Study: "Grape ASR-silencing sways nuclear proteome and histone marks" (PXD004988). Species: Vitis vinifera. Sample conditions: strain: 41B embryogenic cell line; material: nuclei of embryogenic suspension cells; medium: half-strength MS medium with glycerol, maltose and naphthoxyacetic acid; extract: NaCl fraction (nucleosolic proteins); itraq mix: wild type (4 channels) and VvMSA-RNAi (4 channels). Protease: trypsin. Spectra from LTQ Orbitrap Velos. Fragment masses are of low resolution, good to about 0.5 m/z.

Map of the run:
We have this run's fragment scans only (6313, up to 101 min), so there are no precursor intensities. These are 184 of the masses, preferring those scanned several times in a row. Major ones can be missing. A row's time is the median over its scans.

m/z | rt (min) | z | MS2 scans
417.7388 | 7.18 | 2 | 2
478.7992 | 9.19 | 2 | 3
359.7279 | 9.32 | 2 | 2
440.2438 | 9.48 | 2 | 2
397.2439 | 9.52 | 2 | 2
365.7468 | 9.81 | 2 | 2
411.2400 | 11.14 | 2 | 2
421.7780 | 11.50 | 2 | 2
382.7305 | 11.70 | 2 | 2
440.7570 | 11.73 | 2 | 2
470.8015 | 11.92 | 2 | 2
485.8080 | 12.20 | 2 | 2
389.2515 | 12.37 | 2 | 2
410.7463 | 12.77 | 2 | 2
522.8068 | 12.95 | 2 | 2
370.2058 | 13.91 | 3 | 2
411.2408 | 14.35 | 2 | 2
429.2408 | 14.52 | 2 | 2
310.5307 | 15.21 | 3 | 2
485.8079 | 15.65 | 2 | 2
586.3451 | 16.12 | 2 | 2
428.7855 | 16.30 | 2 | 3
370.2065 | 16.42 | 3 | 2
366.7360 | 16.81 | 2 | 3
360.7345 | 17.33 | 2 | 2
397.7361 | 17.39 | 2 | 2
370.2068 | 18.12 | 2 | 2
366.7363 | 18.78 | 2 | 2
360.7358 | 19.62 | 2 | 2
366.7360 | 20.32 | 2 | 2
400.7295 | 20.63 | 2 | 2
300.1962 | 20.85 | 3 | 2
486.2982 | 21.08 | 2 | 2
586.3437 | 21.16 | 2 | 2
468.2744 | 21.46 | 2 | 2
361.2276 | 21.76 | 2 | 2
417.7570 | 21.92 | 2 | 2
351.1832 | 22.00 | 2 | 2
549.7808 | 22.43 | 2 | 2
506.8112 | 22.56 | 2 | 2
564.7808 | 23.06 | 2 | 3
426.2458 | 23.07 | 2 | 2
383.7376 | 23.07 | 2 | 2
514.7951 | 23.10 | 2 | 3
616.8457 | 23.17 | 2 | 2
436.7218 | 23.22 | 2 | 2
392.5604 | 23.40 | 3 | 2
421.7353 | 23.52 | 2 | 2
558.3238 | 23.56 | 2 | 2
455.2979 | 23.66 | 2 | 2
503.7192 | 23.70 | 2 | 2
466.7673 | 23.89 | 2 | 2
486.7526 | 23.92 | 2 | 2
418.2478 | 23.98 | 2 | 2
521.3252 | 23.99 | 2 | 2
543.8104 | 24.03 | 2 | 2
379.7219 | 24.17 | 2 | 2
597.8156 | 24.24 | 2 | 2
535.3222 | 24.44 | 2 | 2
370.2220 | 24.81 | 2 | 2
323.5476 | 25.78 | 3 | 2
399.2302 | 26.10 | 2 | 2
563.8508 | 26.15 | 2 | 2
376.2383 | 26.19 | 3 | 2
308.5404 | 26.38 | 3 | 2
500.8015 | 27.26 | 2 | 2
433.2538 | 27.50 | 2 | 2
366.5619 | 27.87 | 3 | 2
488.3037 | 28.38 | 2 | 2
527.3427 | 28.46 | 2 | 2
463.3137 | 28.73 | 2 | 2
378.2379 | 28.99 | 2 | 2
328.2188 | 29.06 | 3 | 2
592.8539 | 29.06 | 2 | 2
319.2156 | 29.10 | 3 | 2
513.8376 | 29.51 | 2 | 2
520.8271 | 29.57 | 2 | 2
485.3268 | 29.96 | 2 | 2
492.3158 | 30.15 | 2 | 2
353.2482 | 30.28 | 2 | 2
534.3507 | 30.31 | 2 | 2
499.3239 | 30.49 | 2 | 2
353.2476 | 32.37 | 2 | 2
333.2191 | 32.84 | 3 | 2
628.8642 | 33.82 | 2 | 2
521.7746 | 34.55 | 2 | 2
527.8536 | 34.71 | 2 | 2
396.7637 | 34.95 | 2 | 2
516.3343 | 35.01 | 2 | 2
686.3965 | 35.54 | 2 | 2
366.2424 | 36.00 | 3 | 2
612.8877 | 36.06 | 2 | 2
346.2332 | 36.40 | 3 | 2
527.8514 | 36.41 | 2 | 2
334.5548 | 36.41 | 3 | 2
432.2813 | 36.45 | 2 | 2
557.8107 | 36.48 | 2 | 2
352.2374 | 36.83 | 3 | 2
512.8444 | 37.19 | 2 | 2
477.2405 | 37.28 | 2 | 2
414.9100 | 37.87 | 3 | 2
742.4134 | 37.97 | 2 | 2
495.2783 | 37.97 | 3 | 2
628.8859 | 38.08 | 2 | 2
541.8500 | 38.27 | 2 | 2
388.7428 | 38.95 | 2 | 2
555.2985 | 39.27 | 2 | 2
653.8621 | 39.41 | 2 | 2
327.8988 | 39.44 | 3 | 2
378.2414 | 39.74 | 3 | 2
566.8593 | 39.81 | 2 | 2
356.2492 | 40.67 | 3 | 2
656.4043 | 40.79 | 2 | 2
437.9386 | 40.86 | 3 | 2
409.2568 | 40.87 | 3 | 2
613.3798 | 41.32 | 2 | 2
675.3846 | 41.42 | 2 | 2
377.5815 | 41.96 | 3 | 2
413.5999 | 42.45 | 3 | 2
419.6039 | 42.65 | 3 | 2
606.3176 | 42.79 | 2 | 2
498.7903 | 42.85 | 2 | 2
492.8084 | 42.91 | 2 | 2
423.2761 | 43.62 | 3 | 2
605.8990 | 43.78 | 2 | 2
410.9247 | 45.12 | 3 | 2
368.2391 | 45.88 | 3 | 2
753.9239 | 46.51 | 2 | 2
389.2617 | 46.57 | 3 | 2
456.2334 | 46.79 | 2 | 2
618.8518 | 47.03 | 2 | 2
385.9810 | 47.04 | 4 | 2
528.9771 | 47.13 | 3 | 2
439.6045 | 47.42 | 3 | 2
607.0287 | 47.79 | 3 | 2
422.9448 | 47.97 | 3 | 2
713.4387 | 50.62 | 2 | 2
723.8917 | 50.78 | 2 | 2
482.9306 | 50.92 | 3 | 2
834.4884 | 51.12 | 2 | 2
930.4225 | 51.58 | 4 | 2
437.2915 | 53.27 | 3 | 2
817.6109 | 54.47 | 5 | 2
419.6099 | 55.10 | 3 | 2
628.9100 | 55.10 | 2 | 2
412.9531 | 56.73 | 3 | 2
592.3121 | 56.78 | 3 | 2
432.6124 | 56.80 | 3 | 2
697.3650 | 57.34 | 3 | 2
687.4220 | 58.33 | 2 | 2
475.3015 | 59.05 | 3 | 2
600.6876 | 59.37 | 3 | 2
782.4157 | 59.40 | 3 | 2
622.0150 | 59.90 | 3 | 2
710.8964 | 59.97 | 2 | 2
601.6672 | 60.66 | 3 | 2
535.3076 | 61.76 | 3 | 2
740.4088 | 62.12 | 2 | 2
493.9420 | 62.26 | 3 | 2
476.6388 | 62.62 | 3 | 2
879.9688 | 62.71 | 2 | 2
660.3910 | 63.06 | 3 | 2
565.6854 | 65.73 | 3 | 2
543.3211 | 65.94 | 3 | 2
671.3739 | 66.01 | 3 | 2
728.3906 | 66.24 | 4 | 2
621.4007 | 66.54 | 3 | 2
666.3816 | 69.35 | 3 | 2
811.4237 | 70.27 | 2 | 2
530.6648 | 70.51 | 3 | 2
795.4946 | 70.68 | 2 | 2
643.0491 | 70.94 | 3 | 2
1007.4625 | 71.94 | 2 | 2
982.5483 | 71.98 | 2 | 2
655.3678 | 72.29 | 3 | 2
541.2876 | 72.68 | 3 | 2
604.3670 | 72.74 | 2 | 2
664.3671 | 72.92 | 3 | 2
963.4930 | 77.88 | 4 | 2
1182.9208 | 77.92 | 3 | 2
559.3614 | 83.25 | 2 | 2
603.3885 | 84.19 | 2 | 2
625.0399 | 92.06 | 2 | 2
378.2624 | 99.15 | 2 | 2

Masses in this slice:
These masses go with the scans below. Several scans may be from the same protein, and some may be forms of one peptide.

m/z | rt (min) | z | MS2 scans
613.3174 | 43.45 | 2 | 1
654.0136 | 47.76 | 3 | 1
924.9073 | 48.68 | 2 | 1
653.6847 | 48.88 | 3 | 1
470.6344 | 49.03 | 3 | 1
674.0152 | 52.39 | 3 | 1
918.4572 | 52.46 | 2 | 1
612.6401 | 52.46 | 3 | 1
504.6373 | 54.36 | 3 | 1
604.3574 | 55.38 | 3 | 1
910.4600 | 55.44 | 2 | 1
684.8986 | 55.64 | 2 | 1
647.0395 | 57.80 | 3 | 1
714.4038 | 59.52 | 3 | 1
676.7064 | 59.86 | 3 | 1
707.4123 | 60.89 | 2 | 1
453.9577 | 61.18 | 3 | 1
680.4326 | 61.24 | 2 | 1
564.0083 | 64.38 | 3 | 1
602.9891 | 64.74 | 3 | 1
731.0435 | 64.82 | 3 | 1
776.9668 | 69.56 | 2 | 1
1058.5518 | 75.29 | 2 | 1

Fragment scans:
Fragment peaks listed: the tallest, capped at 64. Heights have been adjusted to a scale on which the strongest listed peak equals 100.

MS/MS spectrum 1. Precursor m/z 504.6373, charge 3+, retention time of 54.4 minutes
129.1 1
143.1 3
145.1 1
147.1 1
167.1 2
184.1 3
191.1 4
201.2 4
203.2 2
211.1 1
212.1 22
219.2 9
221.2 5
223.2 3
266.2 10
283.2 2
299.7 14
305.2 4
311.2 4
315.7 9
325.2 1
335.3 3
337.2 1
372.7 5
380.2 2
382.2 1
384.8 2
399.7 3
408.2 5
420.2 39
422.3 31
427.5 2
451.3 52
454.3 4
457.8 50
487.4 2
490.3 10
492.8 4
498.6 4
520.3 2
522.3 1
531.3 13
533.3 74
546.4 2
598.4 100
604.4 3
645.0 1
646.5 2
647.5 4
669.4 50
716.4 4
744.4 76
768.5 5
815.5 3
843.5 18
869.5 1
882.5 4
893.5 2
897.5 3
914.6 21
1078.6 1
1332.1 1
Fragment matches: 451.3: y1 +K[iTRAQ8plex] | 598.4: y2 +F | 299.7: y2²⁺ | 669.4: y3 +A | 335.3: y3²⁺ | 768.5: y4 +V | 384.8: y4²⁺ | 882.5: y5 +N | 490.3: y6²⁺ +P | 420.2: b1 +[iTRAQ8plex]-D | 533.3: b2 +I | 315.7: b3²⁺ +P | 744.4: b4 +N | 372.7: b4²⁺ | 843.5: b5 +V | 422.3: b5²⁺ | 914.6: b6 +A | 457.8: b6²⁺ | 531.3: b7²⁺ +F | 897.5: b6-NH3 | 498.6: prec-H2O³⁺
Shortlist:
- [iTRAQ8plex]-DIPNVAFK[iTRAQ8plex] 99%
Protein: DEK-C domain-containing protein (VitviT2T_025638, A0ABY9DJG2)

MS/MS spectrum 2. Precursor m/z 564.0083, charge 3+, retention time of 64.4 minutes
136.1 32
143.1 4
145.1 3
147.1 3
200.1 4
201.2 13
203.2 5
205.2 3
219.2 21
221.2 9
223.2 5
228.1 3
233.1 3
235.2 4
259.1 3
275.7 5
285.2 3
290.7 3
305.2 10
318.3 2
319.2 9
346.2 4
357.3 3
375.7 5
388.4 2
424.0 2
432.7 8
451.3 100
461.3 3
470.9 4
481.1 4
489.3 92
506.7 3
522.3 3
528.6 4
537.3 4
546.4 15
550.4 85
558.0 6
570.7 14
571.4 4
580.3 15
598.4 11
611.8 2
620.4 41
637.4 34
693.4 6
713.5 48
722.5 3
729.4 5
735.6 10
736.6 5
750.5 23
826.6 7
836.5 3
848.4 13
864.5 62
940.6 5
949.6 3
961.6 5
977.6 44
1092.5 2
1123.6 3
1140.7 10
Fragment matches: 451.3: y1 +K[iTRAQ8plex] | 550.4: y2 +V | 275.7: y2²⁺ | 713.5: y3 +Y | 357.3: y3²⁺ | 826.6: y4 +L | 940.6: y5 +N | 470.9: y5²⁺ | 580.3: b2 +[iTRAQ8plex]-FQ | 637.4: b3 +G | 319.2: b3²⁺ | 750.5: b4 +L | 375.7: b4²⁺ | 864.5: b5 +N | 432.7: b5²⁺ | 977.6: b6 +L | 489.3: b6²⁺ | 1140.7: b7 +Y | 570.7: b7²⁺ | 1123.6: b7-NH3 | 136.1: Imm-Y
Shortlist:
- [iTRAQ8plex]-FQGLNLYVK[iTRAQ8plex] 99%
Protein: Polyadenylate-binding protein (VitviT2T_010992, A0ABY9CB43)

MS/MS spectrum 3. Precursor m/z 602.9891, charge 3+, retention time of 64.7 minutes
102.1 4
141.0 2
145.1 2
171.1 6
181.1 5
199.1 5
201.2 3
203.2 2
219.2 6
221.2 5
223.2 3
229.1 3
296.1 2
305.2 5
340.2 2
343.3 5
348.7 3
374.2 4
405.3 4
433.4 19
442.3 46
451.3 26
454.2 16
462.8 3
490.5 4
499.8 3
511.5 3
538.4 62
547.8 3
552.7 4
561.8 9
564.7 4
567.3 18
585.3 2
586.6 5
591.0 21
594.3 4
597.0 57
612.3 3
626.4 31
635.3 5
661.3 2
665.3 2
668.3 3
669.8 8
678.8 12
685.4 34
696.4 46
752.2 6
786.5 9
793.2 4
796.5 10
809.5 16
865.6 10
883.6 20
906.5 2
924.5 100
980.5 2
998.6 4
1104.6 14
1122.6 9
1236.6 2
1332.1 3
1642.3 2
Fragment matches: 451.3: y1 +K[iTRAQ8plex] | 538.4: y2 +S | 685.4: y3 +F | 343.3: y3²⁺ | 786.5: y4 +T | 883.6: y5 +P | 442.3: y5²⁺ | 998.6: y6 +D | 499.8: y6²⁺ | 454.2: b1 +[iTRAQ8plex]-C[Methylthio] | 567.3: b2 +I | 696.4: b3 +E | 348.7: b3²⁺ | 809.5: b4 +L | 924.5: b5 +D | 462.8: b5²⁺ | 511.5: b6²⁺ +P | 1122.6: b7 +T | 561.8: b7²⁺ | 635.3: b8²⁺ +F | 678.8: b9²⁺ +S | 865.6: y5-H2O | 906.5: b5-H2O | 1104.6: b7-H2O | 552.7: b7-H2O²⁺ | 626.4: b8-H2O²⁺ | 669.8: b9-H2O²⁺ | 433.4: y5-H2O²⁺ or y1-H2O | 597.0: prec-H2O³⁺
Shortlist:
- [iTRAQ8plex]-C[Methylthio]IELDPTFSK[iTRAQ8plex] 99%
Protein: Hsp70-Hsp90 organizing protein 1 (HOP1_1, A0A438K358)

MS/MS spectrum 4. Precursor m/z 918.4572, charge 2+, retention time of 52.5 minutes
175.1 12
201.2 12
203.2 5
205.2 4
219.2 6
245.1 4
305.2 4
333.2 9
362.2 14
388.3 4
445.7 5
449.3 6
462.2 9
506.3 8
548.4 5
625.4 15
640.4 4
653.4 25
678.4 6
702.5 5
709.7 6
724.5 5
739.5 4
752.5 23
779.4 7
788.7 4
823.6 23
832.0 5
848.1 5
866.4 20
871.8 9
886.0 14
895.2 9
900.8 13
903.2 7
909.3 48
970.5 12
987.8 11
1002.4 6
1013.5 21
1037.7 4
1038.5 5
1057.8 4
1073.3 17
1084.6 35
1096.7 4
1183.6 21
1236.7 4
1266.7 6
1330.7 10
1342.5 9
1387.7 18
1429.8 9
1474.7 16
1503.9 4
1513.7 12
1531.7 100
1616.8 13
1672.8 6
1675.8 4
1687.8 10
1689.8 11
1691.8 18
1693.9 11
Fragment matches: 175.1: y1 +R | 333.2: y3 +AS | 462.2: y4 +E | 678.4: y6 +SE | 779.4: y7 +T | 866.4: y8 +S | 1013.5: y9 +F | 1084.6: y10 +A | 1183.6: y11 +V | 1330.7: y12 +F | 1387.7: y13 +G | 1474.7: y14 +S | 362.2: b1 +[iTRAQ8plex]-G | 449.3: b2 +S | 506.3: b3 +G | 653.4: b4 +F | 752.5: b5 +V | 823.6: b6 +A | 970.5: b7 +F | 1057.8: b8 +S | 1503.9: b12 | 245.1: y2-NH3 | 625.4: a4 | 724.5: a5 | 909.3: prec-H2O²⁺
Shortlist:
- [iTRAQ8plex]-GSGFVAFSTSEEASR 99%
Protein: a variant or close relative of Polyadenylate-binding protein (VitviT2T_010992, A0ABY9CB43)

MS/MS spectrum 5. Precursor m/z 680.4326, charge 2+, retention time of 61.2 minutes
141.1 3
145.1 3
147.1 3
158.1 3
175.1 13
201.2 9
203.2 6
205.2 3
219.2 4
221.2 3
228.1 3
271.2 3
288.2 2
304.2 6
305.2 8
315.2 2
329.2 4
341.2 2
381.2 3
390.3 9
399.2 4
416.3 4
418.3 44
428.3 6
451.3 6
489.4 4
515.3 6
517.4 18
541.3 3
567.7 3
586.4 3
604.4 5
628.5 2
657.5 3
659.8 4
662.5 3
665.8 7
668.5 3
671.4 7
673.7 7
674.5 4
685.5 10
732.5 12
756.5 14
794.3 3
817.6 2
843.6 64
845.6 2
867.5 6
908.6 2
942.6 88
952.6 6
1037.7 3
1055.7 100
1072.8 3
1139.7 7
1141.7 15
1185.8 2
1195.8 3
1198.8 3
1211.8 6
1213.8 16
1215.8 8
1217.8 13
Fragment matches: 175.1: y1 +R | 288.2: y2 +L | 416.3: y3 +Q | 515.3: y4 +V | 628.5: y5 +I | 685.5: y6 +G | 756.5: y7 +A | 843.6: y8 +S | 942.6: y9 +V | 418.3: b1 +[iTRAQ8plex]-L | 517.4: b2 +V | 604.4: b3 +S | 732.5: b5 +AG | 845.6: b6 +I | 1072.8: b8 +VQ | 1185.8: b9 +L | 158.1: y1-NH3 | 271.2: y2-NH3 | 399.2: y3-NH3 | 668.5: y6-NH3 | 586.4: b3-H2O | 657.5: b4-H2O | 1055.7: b8-NH3 | 390.3: a1 | 489.4: a2 | 671.4: prec-H2O²⁺
Shortlist:
- [iTRAQ8plex]-LVSAGIVQLR 99%
Protein: Hsp70-Hsp90 organizing protein 1 (HOP1_1, A0A438K358)

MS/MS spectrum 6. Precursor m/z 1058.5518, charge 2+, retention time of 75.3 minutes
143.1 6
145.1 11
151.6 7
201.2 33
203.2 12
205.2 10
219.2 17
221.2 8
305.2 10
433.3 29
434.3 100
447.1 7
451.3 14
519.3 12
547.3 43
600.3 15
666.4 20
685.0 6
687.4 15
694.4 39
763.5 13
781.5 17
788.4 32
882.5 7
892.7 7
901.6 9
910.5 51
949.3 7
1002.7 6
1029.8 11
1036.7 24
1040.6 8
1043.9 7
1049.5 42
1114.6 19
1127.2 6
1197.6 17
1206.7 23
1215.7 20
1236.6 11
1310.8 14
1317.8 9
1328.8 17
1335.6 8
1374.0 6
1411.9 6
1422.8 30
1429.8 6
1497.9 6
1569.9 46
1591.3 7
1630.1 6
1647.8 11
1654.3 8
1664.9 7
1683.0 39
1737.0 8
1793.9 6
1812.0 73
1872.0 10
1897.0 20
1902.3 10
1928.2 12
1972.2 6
Fragment matches: 451.3: y1 +K[iTRAQ8plex] | 600.3: y2 +C[Methylthio] | 687.4: y3 +S | 788.4: y4 +T | 901.6: y5 +I | 1002.7: y6 +T | 1206.7: y8 +FG | 1335.6: y9 +E | 1422.8: y10 +S | 1569.9: y11 +F | 1683.0: y12 +L | 434.3: b1 +[iTRAQ8plex]-E | 547.3: b2 +L | 694.4: b3 +F | 781.5: b4 +S | 910.5: b5 +E | 1114.6: b7 +FG | 1215.7: b8 +T | 1328.8: b9 +I | 1429.8: b10 +T | 433.3: y1-H2O | 1664.9: y12-H2O | 763.5: b4-H2O | 1040.6: b6-NH3 | 1197.6: b8-H2O | 1310.8: b9-H2O | 1411.9: b10-H2O | 1647.8: b12-H2O | 519.3: a2 | 666.4: a3 | 882.5: a5 | 1049.5: prec-H2O²⁺
Shortlist:
- [iTRAQ8plex]-ELFSEFGTITSC[Methylthio]K[iTRAQ8plex] 99%
Protein: Polyadenylate-binding protein (VitviT2T_010992, A0ABY9CB43)

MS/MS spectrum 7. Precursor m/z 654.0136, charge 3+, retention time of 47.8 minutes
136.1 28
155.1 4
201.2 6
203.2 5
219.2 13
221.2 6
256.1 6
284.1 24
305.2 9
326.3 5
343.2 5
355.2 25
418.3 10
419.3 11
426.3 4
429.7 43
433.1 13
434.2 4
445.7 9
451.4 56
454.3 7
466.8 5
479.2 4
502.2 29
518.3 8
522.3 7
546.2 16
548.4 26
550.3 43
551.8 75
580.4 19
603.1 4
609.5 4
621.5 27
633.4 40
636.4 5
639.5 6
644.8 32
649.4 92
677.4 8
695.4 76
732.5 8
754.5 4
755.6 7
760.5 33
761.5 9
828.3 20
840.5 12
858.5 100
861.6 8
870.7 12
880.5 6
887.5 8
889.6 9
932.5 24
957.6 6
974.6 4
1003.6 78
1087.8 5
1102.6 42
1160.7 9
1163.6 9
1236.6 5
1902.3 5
Fragment matches: 451.4: y1 +K[iTRAQ8plex] | 580.4: y2 +E | 695.4: y3 +N[Deamidated] | 858.5: y4 +Y | 429.7: y4²⁺ | 957.6: y5 +V | 479.2: y5²⁺ | 419.3: b1 +[iTRAQ8plex]-N | 550.3: b2 +M | 649.4: b3 +V | 932.5: b6 +PGE | 466.8: b6²⁺ | 1003.6: b7 +A | 502.2: b7²⁺ | 1102.6: b8 +V | 551.8: b8²⁺ | 633.4: b9²⁺ +Y | 755.6: b11²⁺ +N[Deamidated]E | 677.4: y3-H2O | 840.5: y4-H2O | 522.3: a2 | 621.5: a3 | 136.1: Imm-Y
Shortlist:
- [iTRAQ8plex]-NMVPGEAVYN[Deamidated]EK[iTRAQ8plex] 99%
Protein: Mediator of RNA polymerase II transcription subunit 36a (VitviT2T_025121, A0ABY9DJQ4)

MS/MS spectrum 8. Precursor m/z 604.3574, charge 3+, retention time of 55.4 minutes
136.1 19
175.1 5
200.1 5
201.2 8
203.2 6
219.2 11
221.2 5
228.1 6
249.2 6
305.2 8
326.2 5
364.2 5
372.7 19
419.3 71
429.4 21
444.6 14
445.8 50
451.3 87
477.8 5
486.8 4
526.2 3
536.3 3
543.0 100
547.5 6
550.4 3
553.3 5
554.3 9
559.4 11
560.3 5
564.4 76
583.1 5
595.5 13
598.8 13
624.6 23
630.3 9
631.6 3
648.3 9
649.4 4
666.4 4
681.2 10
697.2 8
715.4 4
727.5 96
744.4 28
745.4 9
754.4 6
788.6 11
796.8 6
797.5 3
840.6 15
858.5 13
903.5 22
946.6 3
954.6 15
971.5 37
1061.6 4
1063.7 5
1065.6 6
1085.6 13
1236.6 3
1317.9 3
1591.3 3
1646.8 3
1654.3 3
Fragment matches: 451.3: y1 +K[iTRAQ8plex] | 564.4: y2 +L | 727.5: y3 +Y | 364.2: y3²⁺ | 840.6: y4 +I | 954.6: y5 +N | 648.3: y8²⁺ +NNL | 697.2: y9²⁺ +P | 419.3: b1 +[iTRAQ8plex]-N | 630.3: b3 +PN | 744.4: b4 +N | 372.7: b4²⁺ | 429.4: b5²⁺ +L | 971.5: b6 +N | 543.0: b7²⁺ +I | 624.6: b8²⁺ +Y | 681.2: b9²⁺ +L | 598.8: prec-H2O³⁺ | 136.1: Imm-Y | 745.4: b4+i
Shortlist:
- [iTRAQ8plex]-NPNNLNIYLK[iTRAQ8plex] 99%
Protein: Hsp70-Hsp90 organizing protein 1 (HOP1_1, A0A438K358)

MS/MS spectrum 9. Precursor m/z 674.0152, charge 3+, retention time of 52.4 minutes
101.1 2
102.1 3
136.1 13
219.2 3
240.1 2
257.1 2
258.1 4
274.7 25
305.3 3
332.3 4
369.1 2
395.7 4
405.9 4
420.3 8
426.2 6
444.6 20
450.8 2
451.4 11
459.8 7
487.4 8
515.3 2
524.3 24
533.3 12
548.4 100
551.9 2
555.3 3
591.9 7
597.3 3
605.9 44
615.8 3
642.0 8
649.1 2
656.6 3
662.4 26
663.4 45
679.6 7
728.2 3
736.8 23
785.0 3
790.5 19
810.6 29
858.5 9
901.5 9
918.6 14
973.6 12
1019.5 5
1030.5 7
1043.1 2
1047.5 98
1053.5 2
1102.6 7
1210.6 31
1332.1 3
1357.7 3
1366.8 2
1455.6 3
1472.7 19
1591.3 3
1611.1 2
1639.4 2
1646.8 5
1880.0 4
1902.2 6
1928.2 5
Fragment matches: 451.4: y1 +K[iTRAQ8plex] | 548.4: y2 +P | 274.7: y2²⁺ | 663.4: y3 +D | 332.3: y3²⁺ | 810.6: y4 +F | 405.9: y4²⁺ | 973.6: y5 +Y | 487.4: y5²⁺ | 1102.6: y6 +E | 551.9: y6²⁺ | 615.8: y7²⁺ +Q | 420.3: b1 +[iTRAQ8plex]-D | 533.3: b2 +L | 662.4: b3 +E | 790.5: b4 +Q | 395.7: b4²⁺ | 918.6: b5 +Q | 459.8: b5²⁺ | 1047.5: b6 +E | 524.3: b6²⁺ | 1210.6: b7 +Y | 605.9: b7²⁺ | 1357.7: b8 +F | 679.6: b8²⁺ | 1472.7: b9 +D | 736.8: b9²⁺ | 515.3: b2-H2O | 901.5: b5-NH3 | 1030.5: b6-NH3 | 1455.6: b9-NH3 | 136.1: Imm-Y
Shortlist:
- [iTRAQ8plex]-DLEQQEYFDPK[iTRAQ8plex] 99%
Protein: Hsp70-Hsp90 organizing protein 1 (HOP1_1, A0A438K358)

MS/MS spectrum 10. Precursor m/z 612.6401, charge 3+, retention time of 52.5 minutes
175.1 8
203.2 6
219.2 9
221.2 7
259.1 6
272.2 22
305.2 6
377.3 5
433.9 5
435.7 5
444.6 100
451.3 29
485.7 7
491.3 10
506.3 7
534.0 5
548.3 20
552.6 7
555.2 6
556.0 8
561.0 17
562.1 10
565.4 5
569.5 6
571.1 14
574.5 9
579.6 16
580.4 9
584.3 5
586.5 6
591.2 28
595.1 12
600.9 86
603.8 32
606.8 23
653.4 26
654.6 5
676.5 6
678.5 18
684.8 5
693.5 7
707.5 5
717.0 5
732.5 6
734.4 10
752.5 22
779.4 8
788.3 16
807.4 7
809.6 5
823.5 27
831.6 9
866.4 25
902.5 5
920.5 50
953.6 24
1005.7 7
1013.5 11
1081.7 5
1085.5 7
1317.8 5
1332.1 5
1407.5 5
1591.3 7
Same neutral mass as scan 4, in a different charge state and at about the same time. Recurring here: that scan's b4, b5, b6, y1, y6, y7, y8 and y9.
Fragment matches: 175.1: y1 +R | 591.2: y5 | 678.5: y6 +S | 779.4: y7 +T | 866.4: y8 +S | 433.9: y8²⁺ | 1013.5: y9 +F | 506.3: b3 +[iTRAQ8plex]-GSG | 653.4: b4 +F | 752.5: b5 +V | 823.5: b6 +A | 788.3: b13²⁺ | 831.6: b14²⁺ +S | 734.4: b5-H2O | 571.1: b9-H2O²⁺ | 606.8: prec-H2O³⁺
Shortlist:
- [iTRAQ8plex]-GSGFVAFSTSEEASR 99%
Protein: a variant or close relative of Polyadenylate-binding protein (VitviT2T_010992, A0ABY9CB43)

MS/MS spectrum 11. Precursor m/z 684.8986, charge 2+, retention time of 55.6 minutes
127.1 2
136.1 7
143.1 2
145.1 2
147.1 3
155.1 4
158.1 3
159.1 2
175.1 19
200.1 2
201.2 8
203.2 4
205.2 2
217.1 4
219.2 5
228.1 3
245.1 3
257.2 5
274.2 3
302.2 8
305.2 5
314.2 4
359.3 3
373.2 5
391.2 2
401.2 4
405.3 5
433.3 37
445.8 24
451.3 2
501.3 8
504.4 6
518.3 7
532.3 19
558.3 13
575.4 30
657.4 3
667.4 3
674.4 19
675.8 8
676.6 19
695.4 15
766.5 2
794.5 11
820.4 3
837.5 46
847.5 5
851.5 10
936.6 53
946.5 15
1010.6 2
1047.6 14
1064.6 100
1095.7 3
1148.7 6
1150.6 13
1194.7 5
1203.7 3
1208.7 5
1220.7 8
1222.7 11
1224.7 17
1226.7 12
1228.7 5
Fragment matches: 175.1: y1 +R | 274.2: y2 +V | 518.3: y4 +PF | 575.4: y5 +G | 674.4: y6 +V | 837.5: y7 +Y | 936.6: y8 +V | 433.3: b1 +[iTRAQ8plex]-Q | 532.3: b2 +V | 695.4: b3 +Y | 794.5: b4 +V | 851.5: b5 +G | 1095.7: b7 +PF | 1194.7: b8 +V | 158.1: y1-NH3 | 257.2: y2-NH3 | 501.3: y4-NH3 | 558.3: y5-NH3 | 657.4: y6-NH3 | 820.4: y7-NH3 | 405.3: a1 | 504.4: a2 | 667.4: a3 | 766.5: a4 | 675.8: prec-H2O²⁺ | 136.1: Imm-Y
Shortlist:
- [iTRAQ8plex]-QVYVGPFVR 99%
Protein: Polyadenylate-binding protein (VitviT2T_010992, A0ABY9CB43)

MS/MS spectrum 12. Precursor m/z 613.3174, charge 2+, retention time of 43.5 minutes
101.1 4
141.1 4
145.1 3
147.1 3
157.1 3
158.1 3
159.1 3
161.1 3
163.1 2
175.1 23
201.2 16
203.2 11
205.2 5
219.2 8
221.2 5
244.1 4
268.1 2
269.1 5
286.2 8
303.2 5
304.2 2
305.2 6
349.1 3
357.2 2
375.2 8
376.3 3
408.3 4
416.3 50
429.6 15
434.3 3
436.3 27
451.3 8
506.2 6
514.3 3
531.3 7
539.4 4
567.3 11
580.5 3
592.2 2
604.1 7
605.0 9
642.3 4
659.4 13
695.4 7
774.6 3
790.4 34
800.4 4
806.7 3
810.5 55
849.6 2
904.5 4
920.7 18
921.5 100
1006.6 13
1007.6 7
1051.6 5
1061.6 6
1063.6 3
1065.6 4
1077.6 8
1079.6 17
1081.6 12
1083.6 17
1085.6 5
Fragment matches: 175.1: y1 +R | 303.2: y2 +Q | 416.3: y3 +I | 531.3: y4 +D | 659.4: y5 +Q | 790.4: y6 +M | 436.3: b1 +[iTRAQ8plex]-M | 567.3: b2 +M | 695.4: b3 +Q | 810.5: b4 +D | 1051.6: b6 +IQ | 157.1: y1-H2O | 158.1: y1-NH3 | 286.2: y2-NH3 | 514.3: y4-NH3 | 642.3: y5-NH3 | 408.3: a1 | 539.4: a2
Shortlist:
- [iTRAQ8plex]-MMQDIQR 99%
Protein: Hsp70-Hsp90 organizing protein 1 (HOP1_1, A0A438K358)

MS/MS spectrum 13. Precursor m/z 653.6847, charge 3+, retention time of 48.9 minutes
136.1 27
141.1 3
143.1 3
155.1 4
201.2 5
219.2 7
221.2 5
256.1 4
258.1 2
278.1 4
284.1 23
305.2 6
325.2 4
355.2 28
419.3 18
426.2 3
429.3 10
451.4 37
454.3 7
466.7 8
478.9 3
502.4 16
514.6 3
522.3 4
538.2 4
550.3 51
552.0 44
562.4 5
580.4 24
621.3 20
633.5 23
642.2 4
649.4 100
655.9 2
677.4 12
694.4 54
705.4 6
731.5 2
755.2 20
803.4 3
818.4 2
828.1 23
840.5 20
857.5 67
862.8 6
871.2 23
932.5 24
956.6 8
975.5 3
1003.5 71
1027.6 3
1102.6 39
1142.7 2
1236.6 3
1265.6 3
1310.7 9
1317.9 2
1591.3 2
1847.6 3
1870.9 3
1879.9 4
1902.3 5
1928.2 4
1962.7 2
Against scan 7, this peptide measures about 0.99 Da lighter. Recurring here: that scan's b8, b8²⁺, b9²⁺, b11²⁺, y1, y2, y4²⁺ and y5²⁺.
Fragment matches: 451.4: y1 +K[iTRAQ8plex] | 580.4: y2 +E | 694.4: y3 +N | 857.5: y4 +Y | 429.3: y4²⁺ | 956.6: y5 +V | 478.9: y5²⁺ | 1027.6: y6 +A | 514.6: y6²⁺ | 1310.7: y9 +PGE | 655.9: y9²⁺ | 705.4: y10²⁺ +V | 419.3: b1 +[iTRAQ8plex]-N | 550.3: b2 +M | 649.4: b3 +V | 325.2: b3²⁺ | 803.4: b5 +PG | 932.5: b6 +E | 466.7: b6²⁺ | 1003.5: b7 +A | 502.4: b7²⁺ | 1102.6: b8 +V | 552.0: b8²⁺ | 1265.6: b9 +Y | 633.5: b9²⁺ | 755.2: b11²⁺ +NE | 562.4: y2-H2O | 677.4: y3-NH3 | 840.5: y4-NH3 | 522.3: a2 | 621.3: a3 | 136.1: Imm-Y
Shortlist:
- [iTRAQ8plex]-NMVPGEAVYNEK[iTRAQ8plex] 99%
Protein: Mediator of RNA polymerase II transcription subunit 36a (VitviT2T_025121, A0ABY9DJQ4)

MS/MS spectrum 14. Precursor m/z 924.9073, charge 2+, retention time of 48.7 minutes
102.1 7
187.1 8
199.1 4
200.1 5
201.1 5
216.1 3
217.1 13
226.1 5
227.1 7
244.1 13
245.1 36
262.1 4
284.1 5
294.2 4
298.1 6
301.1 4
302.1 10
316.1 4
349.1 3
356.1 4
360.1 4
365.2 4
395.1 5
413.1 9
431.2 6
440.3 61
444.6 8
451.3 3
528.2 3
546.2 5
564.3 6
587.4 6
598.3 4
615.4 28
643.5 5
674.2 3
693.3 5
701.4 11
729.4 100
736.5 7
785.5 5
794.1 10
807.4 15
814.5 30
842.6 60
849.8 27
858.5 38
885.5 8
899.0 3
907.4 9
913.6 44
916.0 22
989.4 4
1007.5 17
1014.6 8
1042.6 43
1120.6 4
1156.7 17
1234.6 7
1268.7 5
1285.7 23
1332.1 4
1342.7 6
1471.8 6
Fragment matches: 564.3: y5 | 693.3: y6 +E | 807.4: y7 +N | 1007.5: y9 +AE | 1120.6: y10 +I | 1234.6: y11 +N | 615.4: b2 +[iTRAQ8plex]-YF | 729.4: b3 +N | 842.6: b4 +I | 913.6: b5 +A | 1042.6: b6 +E | 1156.7: b7 +N | 1285.7: b8 +E | 1342.7: b9 +G | 1471.8: b10 +E | 360.1: y3-H2O | 546.2: y5-H2O | 989.4: y9-H2O | 598.3: b2-NH3 | 1268.7: b8-NH3 | 440.3: a1 | 587.4: a2 | 701.4: a3 | 814.5: a4 | 885.5: a5 | 1014.6: a6 | 916.0: prec-H2O²⁺
Shortlist:
- [iTRAQ8plex]-YFNIAENEGEDED 98%
Protein: 60S ribosomal protein L22-2 (VitviT2T_006015, A0ABY9BUS0)

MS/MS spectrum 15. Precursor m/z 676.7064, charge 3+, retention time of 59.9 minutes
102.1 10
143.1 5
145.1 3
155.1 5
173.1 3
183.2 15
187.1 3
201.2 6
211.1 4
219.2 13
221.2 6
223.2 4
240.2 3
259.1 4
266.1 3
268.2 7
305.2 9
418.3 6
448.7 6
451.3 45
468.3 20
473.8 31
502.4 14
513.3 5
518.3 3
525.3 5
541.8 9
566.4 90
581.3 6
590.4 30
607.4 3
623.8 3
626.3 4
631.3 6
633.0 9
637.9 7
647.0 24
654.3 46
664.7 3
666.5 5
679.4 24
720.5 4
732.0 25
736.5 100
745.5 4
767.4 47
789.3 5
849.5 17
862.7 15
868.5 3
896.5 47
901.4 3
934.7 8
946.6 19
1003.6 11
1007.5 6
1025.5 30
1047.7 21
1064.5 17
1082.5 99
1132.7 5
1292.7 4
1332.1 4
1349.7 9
Fragment matches: 451.3: y1 +K[iTRAQ8plex] | 566.4: y2 +D | 679.4: y3 +L | 736.5: y4 +G | 849.5: y5 +L | 946.6: y6 +P | 473.8: y6²⁺ | 1003.6: y7 +G | 502.4: y7²⁺ | 1132.7: y8 +E | 631.3: y9²⁺ +E | 468.3: b1 +[iTRAQ8plex]-Y | 525.3: b2 +G | 654.3: b3 +E | 767.4: b4 +I | 896.5: b5 +E | 1025.5: b6 +E | 513.3: b6²⁺ | 1082.5: b7 +G | 541.8: b7²⁺ | 590.4: b8²⁺ +P | 1292.7: b9 +L | 647.0: b9²⁺ | 1349.7: b10 +G | 732.0: b11²⁺ +L | 789.3: b12²⁺ +D | 1007.5: b6-H2O | 1064.5: b7-H2O | 581.3: b8-H2O²⁺ | 637.9: b9-H2O²⁺ | 666.5: b10-H2O²⁺ | 626.3: a3 | 868.5: a5
Shortlist:
- [iTRAQ8plex]-YGEIEEGPLGLDK[iTRAQ8plex] 99%
Protein: RRM domain-containing protein (VitviT2T_011381, A0ABY9CC10)

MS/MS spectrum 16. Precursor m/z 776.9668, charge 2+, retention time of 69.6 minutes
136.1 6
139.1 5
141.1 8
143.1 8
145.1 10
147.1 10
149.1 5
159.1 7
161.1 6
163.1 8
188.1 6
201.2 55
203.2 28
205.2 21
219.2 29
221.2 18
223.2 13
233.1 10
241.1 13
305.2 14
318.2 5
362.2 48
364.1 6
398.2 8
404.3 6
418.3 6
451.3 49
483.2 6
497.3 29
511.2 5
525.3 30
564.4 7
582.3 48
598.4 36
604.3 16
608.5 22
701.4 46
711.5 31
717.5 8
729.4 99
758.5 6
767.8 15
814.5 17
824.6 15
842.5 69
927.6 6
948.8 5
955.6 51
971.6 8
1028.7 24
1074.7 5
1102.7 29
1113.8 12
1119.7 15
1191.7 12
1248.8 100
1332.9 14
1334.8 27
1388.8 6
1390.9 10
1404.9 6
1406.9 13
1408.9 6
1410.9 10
Fragment matches: 451.3: y1 +K[iTRAQ8plex] | 598.4: y2 +F | 711.5: y3 +L | 824.6: y4 +I | 971.6: y5 +F | 1028.7: y6 +G | 1191.7: y7 +Y | 362.2: b1 +[iTRAQ8plex]-G | 525.3: b2 +Y | 582.3: b3 +G | 729.4: b4 +F | 842.5: b5 +I | 955.6: b6 +L | 1102.7: b7 +F | 564.4: b3-H2O | 497.3: a2 | 701.4: a4 | 814.5: a5 | 927.6: a6 | 1074.7: a7 | 767.8: prec-H2O²⁺ | 136.1: Imm-Y
Shortlist:
- [iTRAQ8plex]-GYGFILFK[iTRAQ8plex] 99%
Protein: RRM domain-containing protein (VitviT2T_011381, A0ABY9CC10)

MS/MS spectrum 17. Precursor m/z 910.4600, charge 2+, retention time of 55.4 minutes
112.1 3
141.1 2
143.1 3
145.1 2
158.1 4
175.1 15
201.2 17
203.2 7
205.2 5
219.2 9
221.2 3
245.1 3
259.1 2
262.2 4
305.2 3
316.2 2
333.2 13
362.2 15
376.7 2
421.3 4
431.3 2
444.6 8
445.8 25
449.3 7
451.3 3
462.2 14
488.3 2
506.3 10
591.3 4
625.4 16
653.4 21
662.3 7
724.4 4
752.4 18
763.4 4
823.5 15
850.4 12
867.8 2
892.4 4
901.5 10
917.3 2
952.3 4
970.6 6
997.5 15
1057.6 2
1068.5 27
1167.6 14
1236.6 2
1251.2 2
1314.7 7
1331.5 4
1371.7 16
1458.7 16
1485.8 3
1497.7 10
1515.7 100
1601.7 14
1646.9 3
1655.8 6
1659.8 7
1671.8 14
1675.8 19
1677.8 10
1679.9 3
Fragment matches: 175.1: y1 +R | 262.2: y2 +S | 333.2: y3 +A | 462.2: y4 +E | 591.3: y5 +E | 662.3: y6 +A | 763.4: y7 +T | 850.4: y8 +S | 997.5: y9 +F | 1068.5: y10 +A | 1167.6: y11 +V | 1314.7: y12 +F | 1371.7: y13 +G | 1458.7: y14 +S | 362.2: b1 +[iTRAQ8plex]-G | 449.3: b2 +S | 506.3: b3 +G | 653.4: b4 +F | 752.4: b5 +V | 823.5: b6 +A | 970.6: b7 +F | 1057.6: b8 +S | 158.1: y1-NH3 | 245.1: y2-NH3 | 316.2: y3-NH3 | 431.3: b2-H2O | 488.3: b3-H2O | 421.3: a2 | 625.4: a4 | 724.4: a5 | 901.5: prec-H2O²⁺
Shortlist:
- [iTRAQ8plex]-GSGFVAFSTAEEASR 99%
Protein: Polyadenylate-binding protein (VitviT2T_010992, A0ABY9CB43)

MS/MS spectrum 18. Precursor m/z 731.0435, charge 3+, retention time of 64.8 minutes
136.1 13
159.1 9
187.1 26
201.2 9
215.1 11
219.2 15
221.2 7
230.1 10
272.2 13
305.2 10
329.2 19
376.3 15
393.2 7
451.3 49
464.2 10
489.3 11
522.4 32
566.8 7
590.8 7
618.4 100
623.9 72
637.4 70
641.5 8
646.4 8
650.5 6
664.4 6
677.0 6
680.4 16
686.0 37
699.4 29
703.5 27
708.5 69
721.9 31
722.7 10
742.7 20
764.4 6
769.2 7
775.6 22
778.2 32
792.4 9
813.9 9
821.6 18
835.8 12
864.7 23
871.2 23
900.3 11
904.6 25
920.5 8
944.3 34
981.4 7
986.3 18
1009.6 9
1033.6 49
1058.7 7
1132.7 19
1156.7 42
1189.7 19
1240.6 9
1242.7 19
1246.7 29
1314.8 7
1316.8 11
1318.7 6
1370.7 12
Fragment matches: 451.3: y1 +K[iTRAQ8plex] | 522.4: y2 +A | 637.4: y3 +D | 708.5: y4 +A | 821.6: y5 +L | 864.7: y13²⁺ | 900.3: y14²⁺ +A | 981.4: y15²⁺ +Y | 159.1: b2 +SA | 230.1: b3 +A | 393.2: b4 +Y | 464.2: b5 +A | 664.4: b7 +SL | 792.4: b8 +Q | 920.5: b9 +Q | 650.5: b12²⁺ +YSE | 1370.7: b13 +A | 686.0: b13²⁺ | 742.7: b14²⁺ +L | 778.2: b15²⁺ +A | 835.8: b16²⁺ +D | 871.2: b17²⁺ +A | 646.4: b7-H2O | 641.5: b12-H2O²⁺ | 677.0: b13-H2O²⁺ | 136.1: Imm-Y
Shortlist:
- SAAYASLQQYSEALADAK[iTRAQ8plex] 99%
Protein: Hsp70-Hsp90 organizing protein 1 (HOP1_1, A0A438K358)

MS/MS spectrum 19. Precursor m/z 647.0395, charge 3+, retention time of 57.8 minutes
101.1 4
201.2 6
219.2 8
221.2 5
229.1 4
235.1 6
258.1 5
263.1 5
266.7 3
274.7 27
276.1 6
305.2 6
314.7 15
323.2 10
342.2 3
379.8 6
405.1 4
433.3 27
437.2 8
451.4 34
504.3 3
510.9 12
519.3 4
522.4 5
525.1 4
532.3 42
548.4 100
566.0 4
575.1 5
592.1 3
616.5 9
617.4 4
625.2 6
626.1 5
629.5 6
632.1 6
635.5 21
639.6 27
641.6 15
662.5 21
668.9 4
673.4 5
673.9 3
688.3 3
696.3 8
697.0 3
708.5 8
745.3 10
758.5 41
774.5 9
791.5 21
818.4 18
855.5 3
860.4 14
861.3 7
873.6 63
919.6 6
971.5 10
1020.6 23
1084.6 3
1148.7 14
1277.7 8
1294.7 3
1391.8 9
Fragment matches: 451.4: y1 +K[iTRAQ8plex] | 548.4: y2 +P | 274.7: y2²⁺ | 662.5: y3 +N | 791.5: y4 +E | 919.6: y5 +Q | 1294.7: y8 +IDF | 433.3: b1 +[iTRAQ8plex]-Q | 532.3: b2 +V | 758.5: b4 +LI | 873.6: b5 +D | 437.2: b5²⁺ | 1020.6: b6 +F | 510.9: b6²⁺ | 1148.7: b7 +Q | 575.1: b7²⁺ | 1277.7: b8 +E | 639.6: b8²⁺ | 1391.8: b9 +N | 774.5: y4-NH3 | 855.5: b5-H2O | 566.0: b7-H2O²⁺ | 504.3: a2
Shortlist:
- [iTRAQ8plex]-QVLIDFQENPK[iTRAQ8plex] 99%
Protein: Hsp70-Hsp90 organizing protein 1 (HOP1_1, A0A438K358)

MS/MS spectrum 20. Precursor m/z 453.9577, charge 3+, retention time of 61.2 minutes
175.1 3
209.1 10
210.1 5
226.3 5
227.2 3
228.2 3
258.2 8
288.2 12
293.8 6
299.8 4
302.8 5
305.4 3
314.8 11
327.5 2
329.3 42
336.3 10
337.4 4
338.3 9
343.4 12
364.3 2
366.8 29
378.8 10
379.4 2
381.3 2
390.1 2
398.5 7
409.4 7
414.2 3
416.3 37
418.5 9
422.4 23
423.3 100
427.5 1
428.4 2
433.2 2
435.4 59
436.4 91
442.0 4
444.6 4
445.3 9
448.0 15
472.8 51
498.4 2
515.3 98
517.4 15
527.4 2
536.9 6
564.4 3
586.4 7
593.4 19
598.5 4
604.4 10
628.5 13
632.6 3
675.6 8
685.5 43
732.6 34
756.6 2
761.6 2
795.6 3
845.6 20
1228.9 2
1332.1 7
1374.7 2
The same neutral mass as scan 5, in a different charge state and at about the same time. Shared peaks include scan 5's b6, y1, y2, y3, y4, y5, y6 and y7.
Fragment matches: 175.1: y1 +R | 288.2: y2 +L | 416.3: y3 +Q | 515.3: y4 +V | 258.2: y4²⁺ | 628.5: y5 +I | 314.8: y5²⁺ | 685.5: y6 +G | 343.4: y6²⁺ | 756.6: y7 +A | 378.8: y7²⁺ | 422.4: y8²⁺ +S | 418.5: b1 +[iTRAQ8plex]-L | 517.4: b2 +V | 604.4: b3 +S | 675.6: b4 +A | 338.3: b4²⁺ | 732.6: b5 +G | 366.8: b5²⁺ | 845.6: b6 +I | 423.3: b6²⁺ | 472.8: b7²⁺ +V | 536.9: b8²⁺ +Q | 593.4: b9²⁺ +L | 498.4: y4-NH3 | 586.4: b3-H2O | 448.0: prec-H2O³⁺
Shortlist:
- [iTRAQ8plex]-LVSAGIVQLR 99%
Protein: Hsp70-Hsp90 organizing protein 1 (HOP1_1, A0A438K358)

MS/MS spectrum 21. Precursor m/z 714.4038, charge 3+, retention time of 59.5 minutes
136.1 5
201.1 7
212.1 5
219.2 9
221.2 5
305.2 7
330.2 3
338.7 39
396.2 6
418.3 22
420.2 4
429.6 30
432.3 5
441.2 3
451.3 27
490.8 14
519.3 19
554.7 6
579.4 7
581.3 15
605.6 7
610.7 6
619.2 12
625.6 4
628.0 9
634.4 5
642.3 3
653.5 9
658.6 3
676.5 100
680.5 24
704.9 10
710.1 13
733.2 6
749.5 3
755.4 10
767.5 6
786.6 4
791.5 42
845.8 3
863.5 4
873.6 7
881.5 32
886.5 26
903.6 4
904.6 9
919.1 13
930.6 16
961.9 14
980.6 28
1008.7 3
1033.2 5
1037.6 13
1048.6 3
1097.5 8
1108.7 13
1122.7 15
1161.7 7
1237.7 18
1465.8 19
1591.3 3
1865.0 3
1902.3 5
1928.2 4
Fragment matches: 451.3: y1 +K[iTRAQ8plex] | 579.4: y2 +Q | 676.5: y3 +P | 338.7: y3²⁺ | 791.5: y4 +D | 396.2: y4²⁺ | 904.6: y5 +L | 1161.7: y8 +GAE | 418.3: b1 +[iTRAQ8plex]-I | 680.5: b3 +YV | 767.5: b4 +S | 881.5: b5 +N | 980.6: b6 +V | 490.8: b6²⁺ | 1037.6: b7 +G | 519.3: b7²⁺ | 1108.7: b8 +A | 554.7: b8²⁺ | 1237.7: b9 +E | 619.2: b9²⁺ | 1465.8: b11 +LD | 886.5: y5-H2O | 749.5: b4-H2O | 863.5: b5-H2O | 581.3: b2 or y8²⁺ | 136.1: Imm-Y
Shortlist:
- [iTRAQ8plex]-IYVSNVGAELDPQK[iTRAQ8plex] 99%
Protein: RRM domain-containing protein (VitviT2T_011381, A0ABY9CC10)

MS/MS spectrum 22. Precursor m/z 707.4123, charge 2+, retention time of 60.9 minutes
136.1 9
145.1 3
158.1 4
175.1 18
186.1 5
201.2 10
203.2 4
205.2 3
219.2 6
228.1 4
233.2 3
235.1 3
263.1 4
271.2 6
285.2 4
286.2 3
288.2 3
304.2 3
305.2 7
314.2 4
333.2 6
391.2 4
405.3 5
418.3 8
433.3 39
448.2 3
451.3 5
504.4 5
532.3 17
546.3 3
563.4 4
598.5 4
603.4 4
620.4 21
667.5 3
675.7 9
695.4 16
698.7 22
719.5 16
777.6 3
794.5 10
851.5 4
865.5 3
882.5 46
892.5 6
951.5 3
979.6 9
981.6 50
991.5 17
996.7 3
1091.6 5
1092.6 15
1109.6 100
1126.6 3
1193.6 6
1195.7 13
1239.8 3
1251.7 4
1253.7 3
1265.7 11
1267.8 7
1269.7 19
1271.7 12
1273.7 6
Fragment matches: 175.1: y1 +R | 288.2: y2 +L | 563.4: y4 +QF | 620.4: y5 +G | 719.5: y6 +V | 882.5: y7 +Y | 981.6: y8 +V | 433.3: b1 +[iTRAQ8plex]-Q | 532.3: b2 +V | 695.4: b3 +Y | 794.5: b4 +V | 851.5: b5 +G | 979.6: b6 +Q | 1126.6: b7 +F | 1239.8: b8 +L | 158.1: y1-NH3 | 271.2: y2-NH3 | 418.3: y3-NH3 | 546.3: y4-NH3 | 603.4: y5-NH3 | 865.5: y7-NH3 | 1109.6: b7-NH3 | 405.3: a1 | 504.4: a2 | 667.5: a3 | 698.7: prec-H2O²⁺ | 136.1: Imm-Y
Shortlist:
- [iTRAQ8plex]-QVYVGQFLR 99%
Protein: a variant or close relative of Polyadenylate-binding protein (VitviT2T_010992, A0ABY9CB43)

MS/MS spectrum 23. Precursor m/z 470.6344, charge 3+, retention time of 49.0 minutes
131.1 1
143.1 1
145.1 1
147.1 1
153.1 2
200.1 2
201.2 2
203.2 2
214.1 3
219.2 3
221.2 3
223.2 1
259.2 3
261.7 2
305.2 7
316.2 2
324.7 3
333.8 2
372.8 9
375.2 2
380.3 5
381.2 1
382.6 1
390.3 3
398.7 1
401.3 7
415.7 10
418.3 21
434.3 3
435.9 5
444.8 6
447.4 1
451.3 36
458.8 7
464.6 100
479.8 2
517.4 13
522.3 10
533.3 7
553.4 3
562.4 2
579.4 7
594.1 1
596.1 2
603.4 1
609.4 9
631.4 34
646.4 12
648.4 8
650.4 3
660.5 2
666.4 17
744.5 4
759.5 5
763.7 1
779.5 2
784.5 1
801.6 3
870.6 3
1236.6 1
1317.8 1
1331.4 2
Fragment matches: 451.3: y1 +K[iTRAQ8plex] | 522.3: y2 +A | 261.7: y2²⁺ | 609.4: y3 +S | 305.2: y3²⁺ | 666.4: y4 +G | 333.8: y4²⁺ | 779.5: y5 +L | 418.3: b1 +[iTRAQ8plex]-I | 517.4: b2 +V | 259.2: b2²⁺ | 631.4: b3 +N | 744.5: b4 +L | 372.8: b4²⁺ | 801.6: b5 +G | 401.3: b5²⁺ | 444.8: b6²⁺ +S | 434.3: y1-NH3 | 648.4: y4-H2O | 324.7: y4-H2O²⁺ | 870.6: b6-H2O | 435.9: b6-H2O²⁺ | 464.6: prec-H2O³⁺
Shortlist:
- [iTRAQ8plex]-IVNLGSAK[iTRAQ8plex] 99%
Protein: PHD finger-like domain-containing protein 5B (VvCHDp001078_0, A0A438HKF4)

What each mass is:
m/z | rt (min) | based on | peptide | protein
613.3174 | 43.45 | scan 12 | [iTRAQ8plex]-MMQDIQR | Hsp70-Hsp90 organizing protein 1 (A0A438K358)
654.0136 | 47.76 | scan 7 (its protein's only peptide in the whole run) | [iTRAQ8plex]-NMVPGEAVYN[Deamidated]EK[iTRAQ8plex] | Mediator of RNA polymerase II transcription subunit 36a (A0ABY9DJQ4) (rests on one peptide)
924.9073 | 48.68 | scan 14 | [iTRAQ8plex]-YFNIAENEGEDED | 60S ribosomal protein L22-2 (A0ABY9BUS0)
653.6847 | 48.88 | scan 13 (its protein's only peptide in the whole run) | [iTRAQ8plex]-NMVPGEAVYNEK[iTRAQ8plex] | Mediator of RNA polymerase II transcription subunit 36a (A0ABY9DJQ4) (rests on one peptide)
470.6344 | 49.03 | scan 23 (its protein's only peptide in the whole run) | [iTRAQ8plex]-IVNLGSAK[iTRAQ8plex] | PHD finger-like domain-containing protein 5B (A0A438HKF4) (rests on one peptide)
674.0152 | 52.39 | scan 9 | [iTRAQ8plex]-DLEQQEYFDPK[iTRAQ8plex] | Hsp70-Hsp90 organizing protein 1 (A0A438K358)
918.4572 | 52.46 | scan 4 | [iTRAQ8plex]-GSGFVAFSTSEEASR | a variant or close relative of Polyadenylate-binding protein (A0ABY9CB43)
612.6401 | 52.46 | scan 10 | [iTRAQ8plex]-GSGFVAFSTSEEASR | a variant or close relative of Polyadenylate-binding protein (A0ABY9CB43)
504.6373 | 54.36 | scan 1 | [iTRAQ8plex]-DIPNVAFK[iTRAQ8plex] | DEK-C domain-containing protein (A0ABY9DJG2)
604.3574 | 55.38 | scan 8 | [iTRAQ8plex]-NPNNLNIYLK[iTRAQ8plex] | Hsp70-Hsp90 organizing protein 1 (A0A438K358)
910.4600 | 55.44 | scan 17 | [iTRAQ8plex]-GSGFVAFSTAEEASR | Polyadenylate-binding protein (A0ABY9CB43)
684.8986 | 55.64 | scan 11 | [iTRAQ8plex]-QVYVGPFVR | Polyadenylate-binding protein (A0ABY9CB43)
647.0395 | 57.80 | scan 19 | [iTRAQ8plex]-QVLIDFQENPK[iTRAQ8plex] | Hsp70-Hsp90 organizing protein 1 (A0A438K358)
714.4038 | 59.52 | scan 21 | [iTRAQ8plex]-IYVSNVGAELDPQK[iTRAQ8plex] | RRM domain-containing protein (A0ABY9CC10)
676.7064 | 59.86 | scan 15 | [iTRAQ8plex]-YGEIEEGPLGLDK[iTRAQ8plex] | RRM domain-containing protein (A0ABY9CC10)
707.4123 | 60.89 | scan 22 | [iTRAQ8plex]-QVYVGQFLR | a variant or close relative of Polyadenylate-binding protein (A0ABY9CB43)
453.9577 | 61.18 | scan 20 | [iTRAQ8plex]-LVSAGIVQLR | Hsp70-Hsp90 organizing protein 1 (A0A438K358)
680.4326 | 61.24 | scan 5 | [iTRAQ8plex]-LVSAGIVQLR | Hsp70-Hsp90 organizing protein 1 (A0A438K358)
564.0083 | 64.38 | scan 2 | [iTRAQ8plex]-FQGLNLYVK[iTRAQ8plex] | Polyadenylate-binding protein (A0ABY9CB43)
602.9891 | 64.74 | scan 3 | [iTRAQ8plex]-C[Methylthio]IELDPTFSK[iTRAQ8plex] | Hsp70-Hsp90 organizing protein 1 (A0A438K358)
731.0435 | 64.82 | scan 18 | SAAYASLQQYSEALADAK[iTRAQ8plex] | Hsp70-Hsp90 organizing protein 1 (A0A438K358)
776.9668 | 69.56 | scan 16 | [iTRAQ8plex]-GYGFILFK[iTRAQ8plex] | RRM domain-containing protein (A0ABY9CC10)
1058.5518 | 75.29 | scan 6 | [iTRAQ8plex]-ELFSEFGTITSC[Methylthio]K[iTRAQ8plex] | Polyadenylate-binding protein (A0ABY9CB43)

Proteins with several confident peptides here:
- Scans 2, 4, 6, 10, 11, 17 and 22: 6 peptides of Polyadenylate-binding protein (VitviT2T_010992, A0ABY9CB43) or of its close relatives.
- Scans 3, 5, 8, 9, 12, 18, 19 and 20: 7 peptides of Hsp70-Hsp90 organizing protein 1 (HOP1_1, A0A438K358). These scans cover residues 43-60, 161-177, 374-384, 446-455, 538-548 and 566-575 of its 575 residues.
- Scans 15, 16 and 21: 3 peptides of RRM domain-containing protein (VitviT2T_011381, A0ABY9CC10). These scans cover residues 160-167, 224-237 and 245-257 of its 463 residues.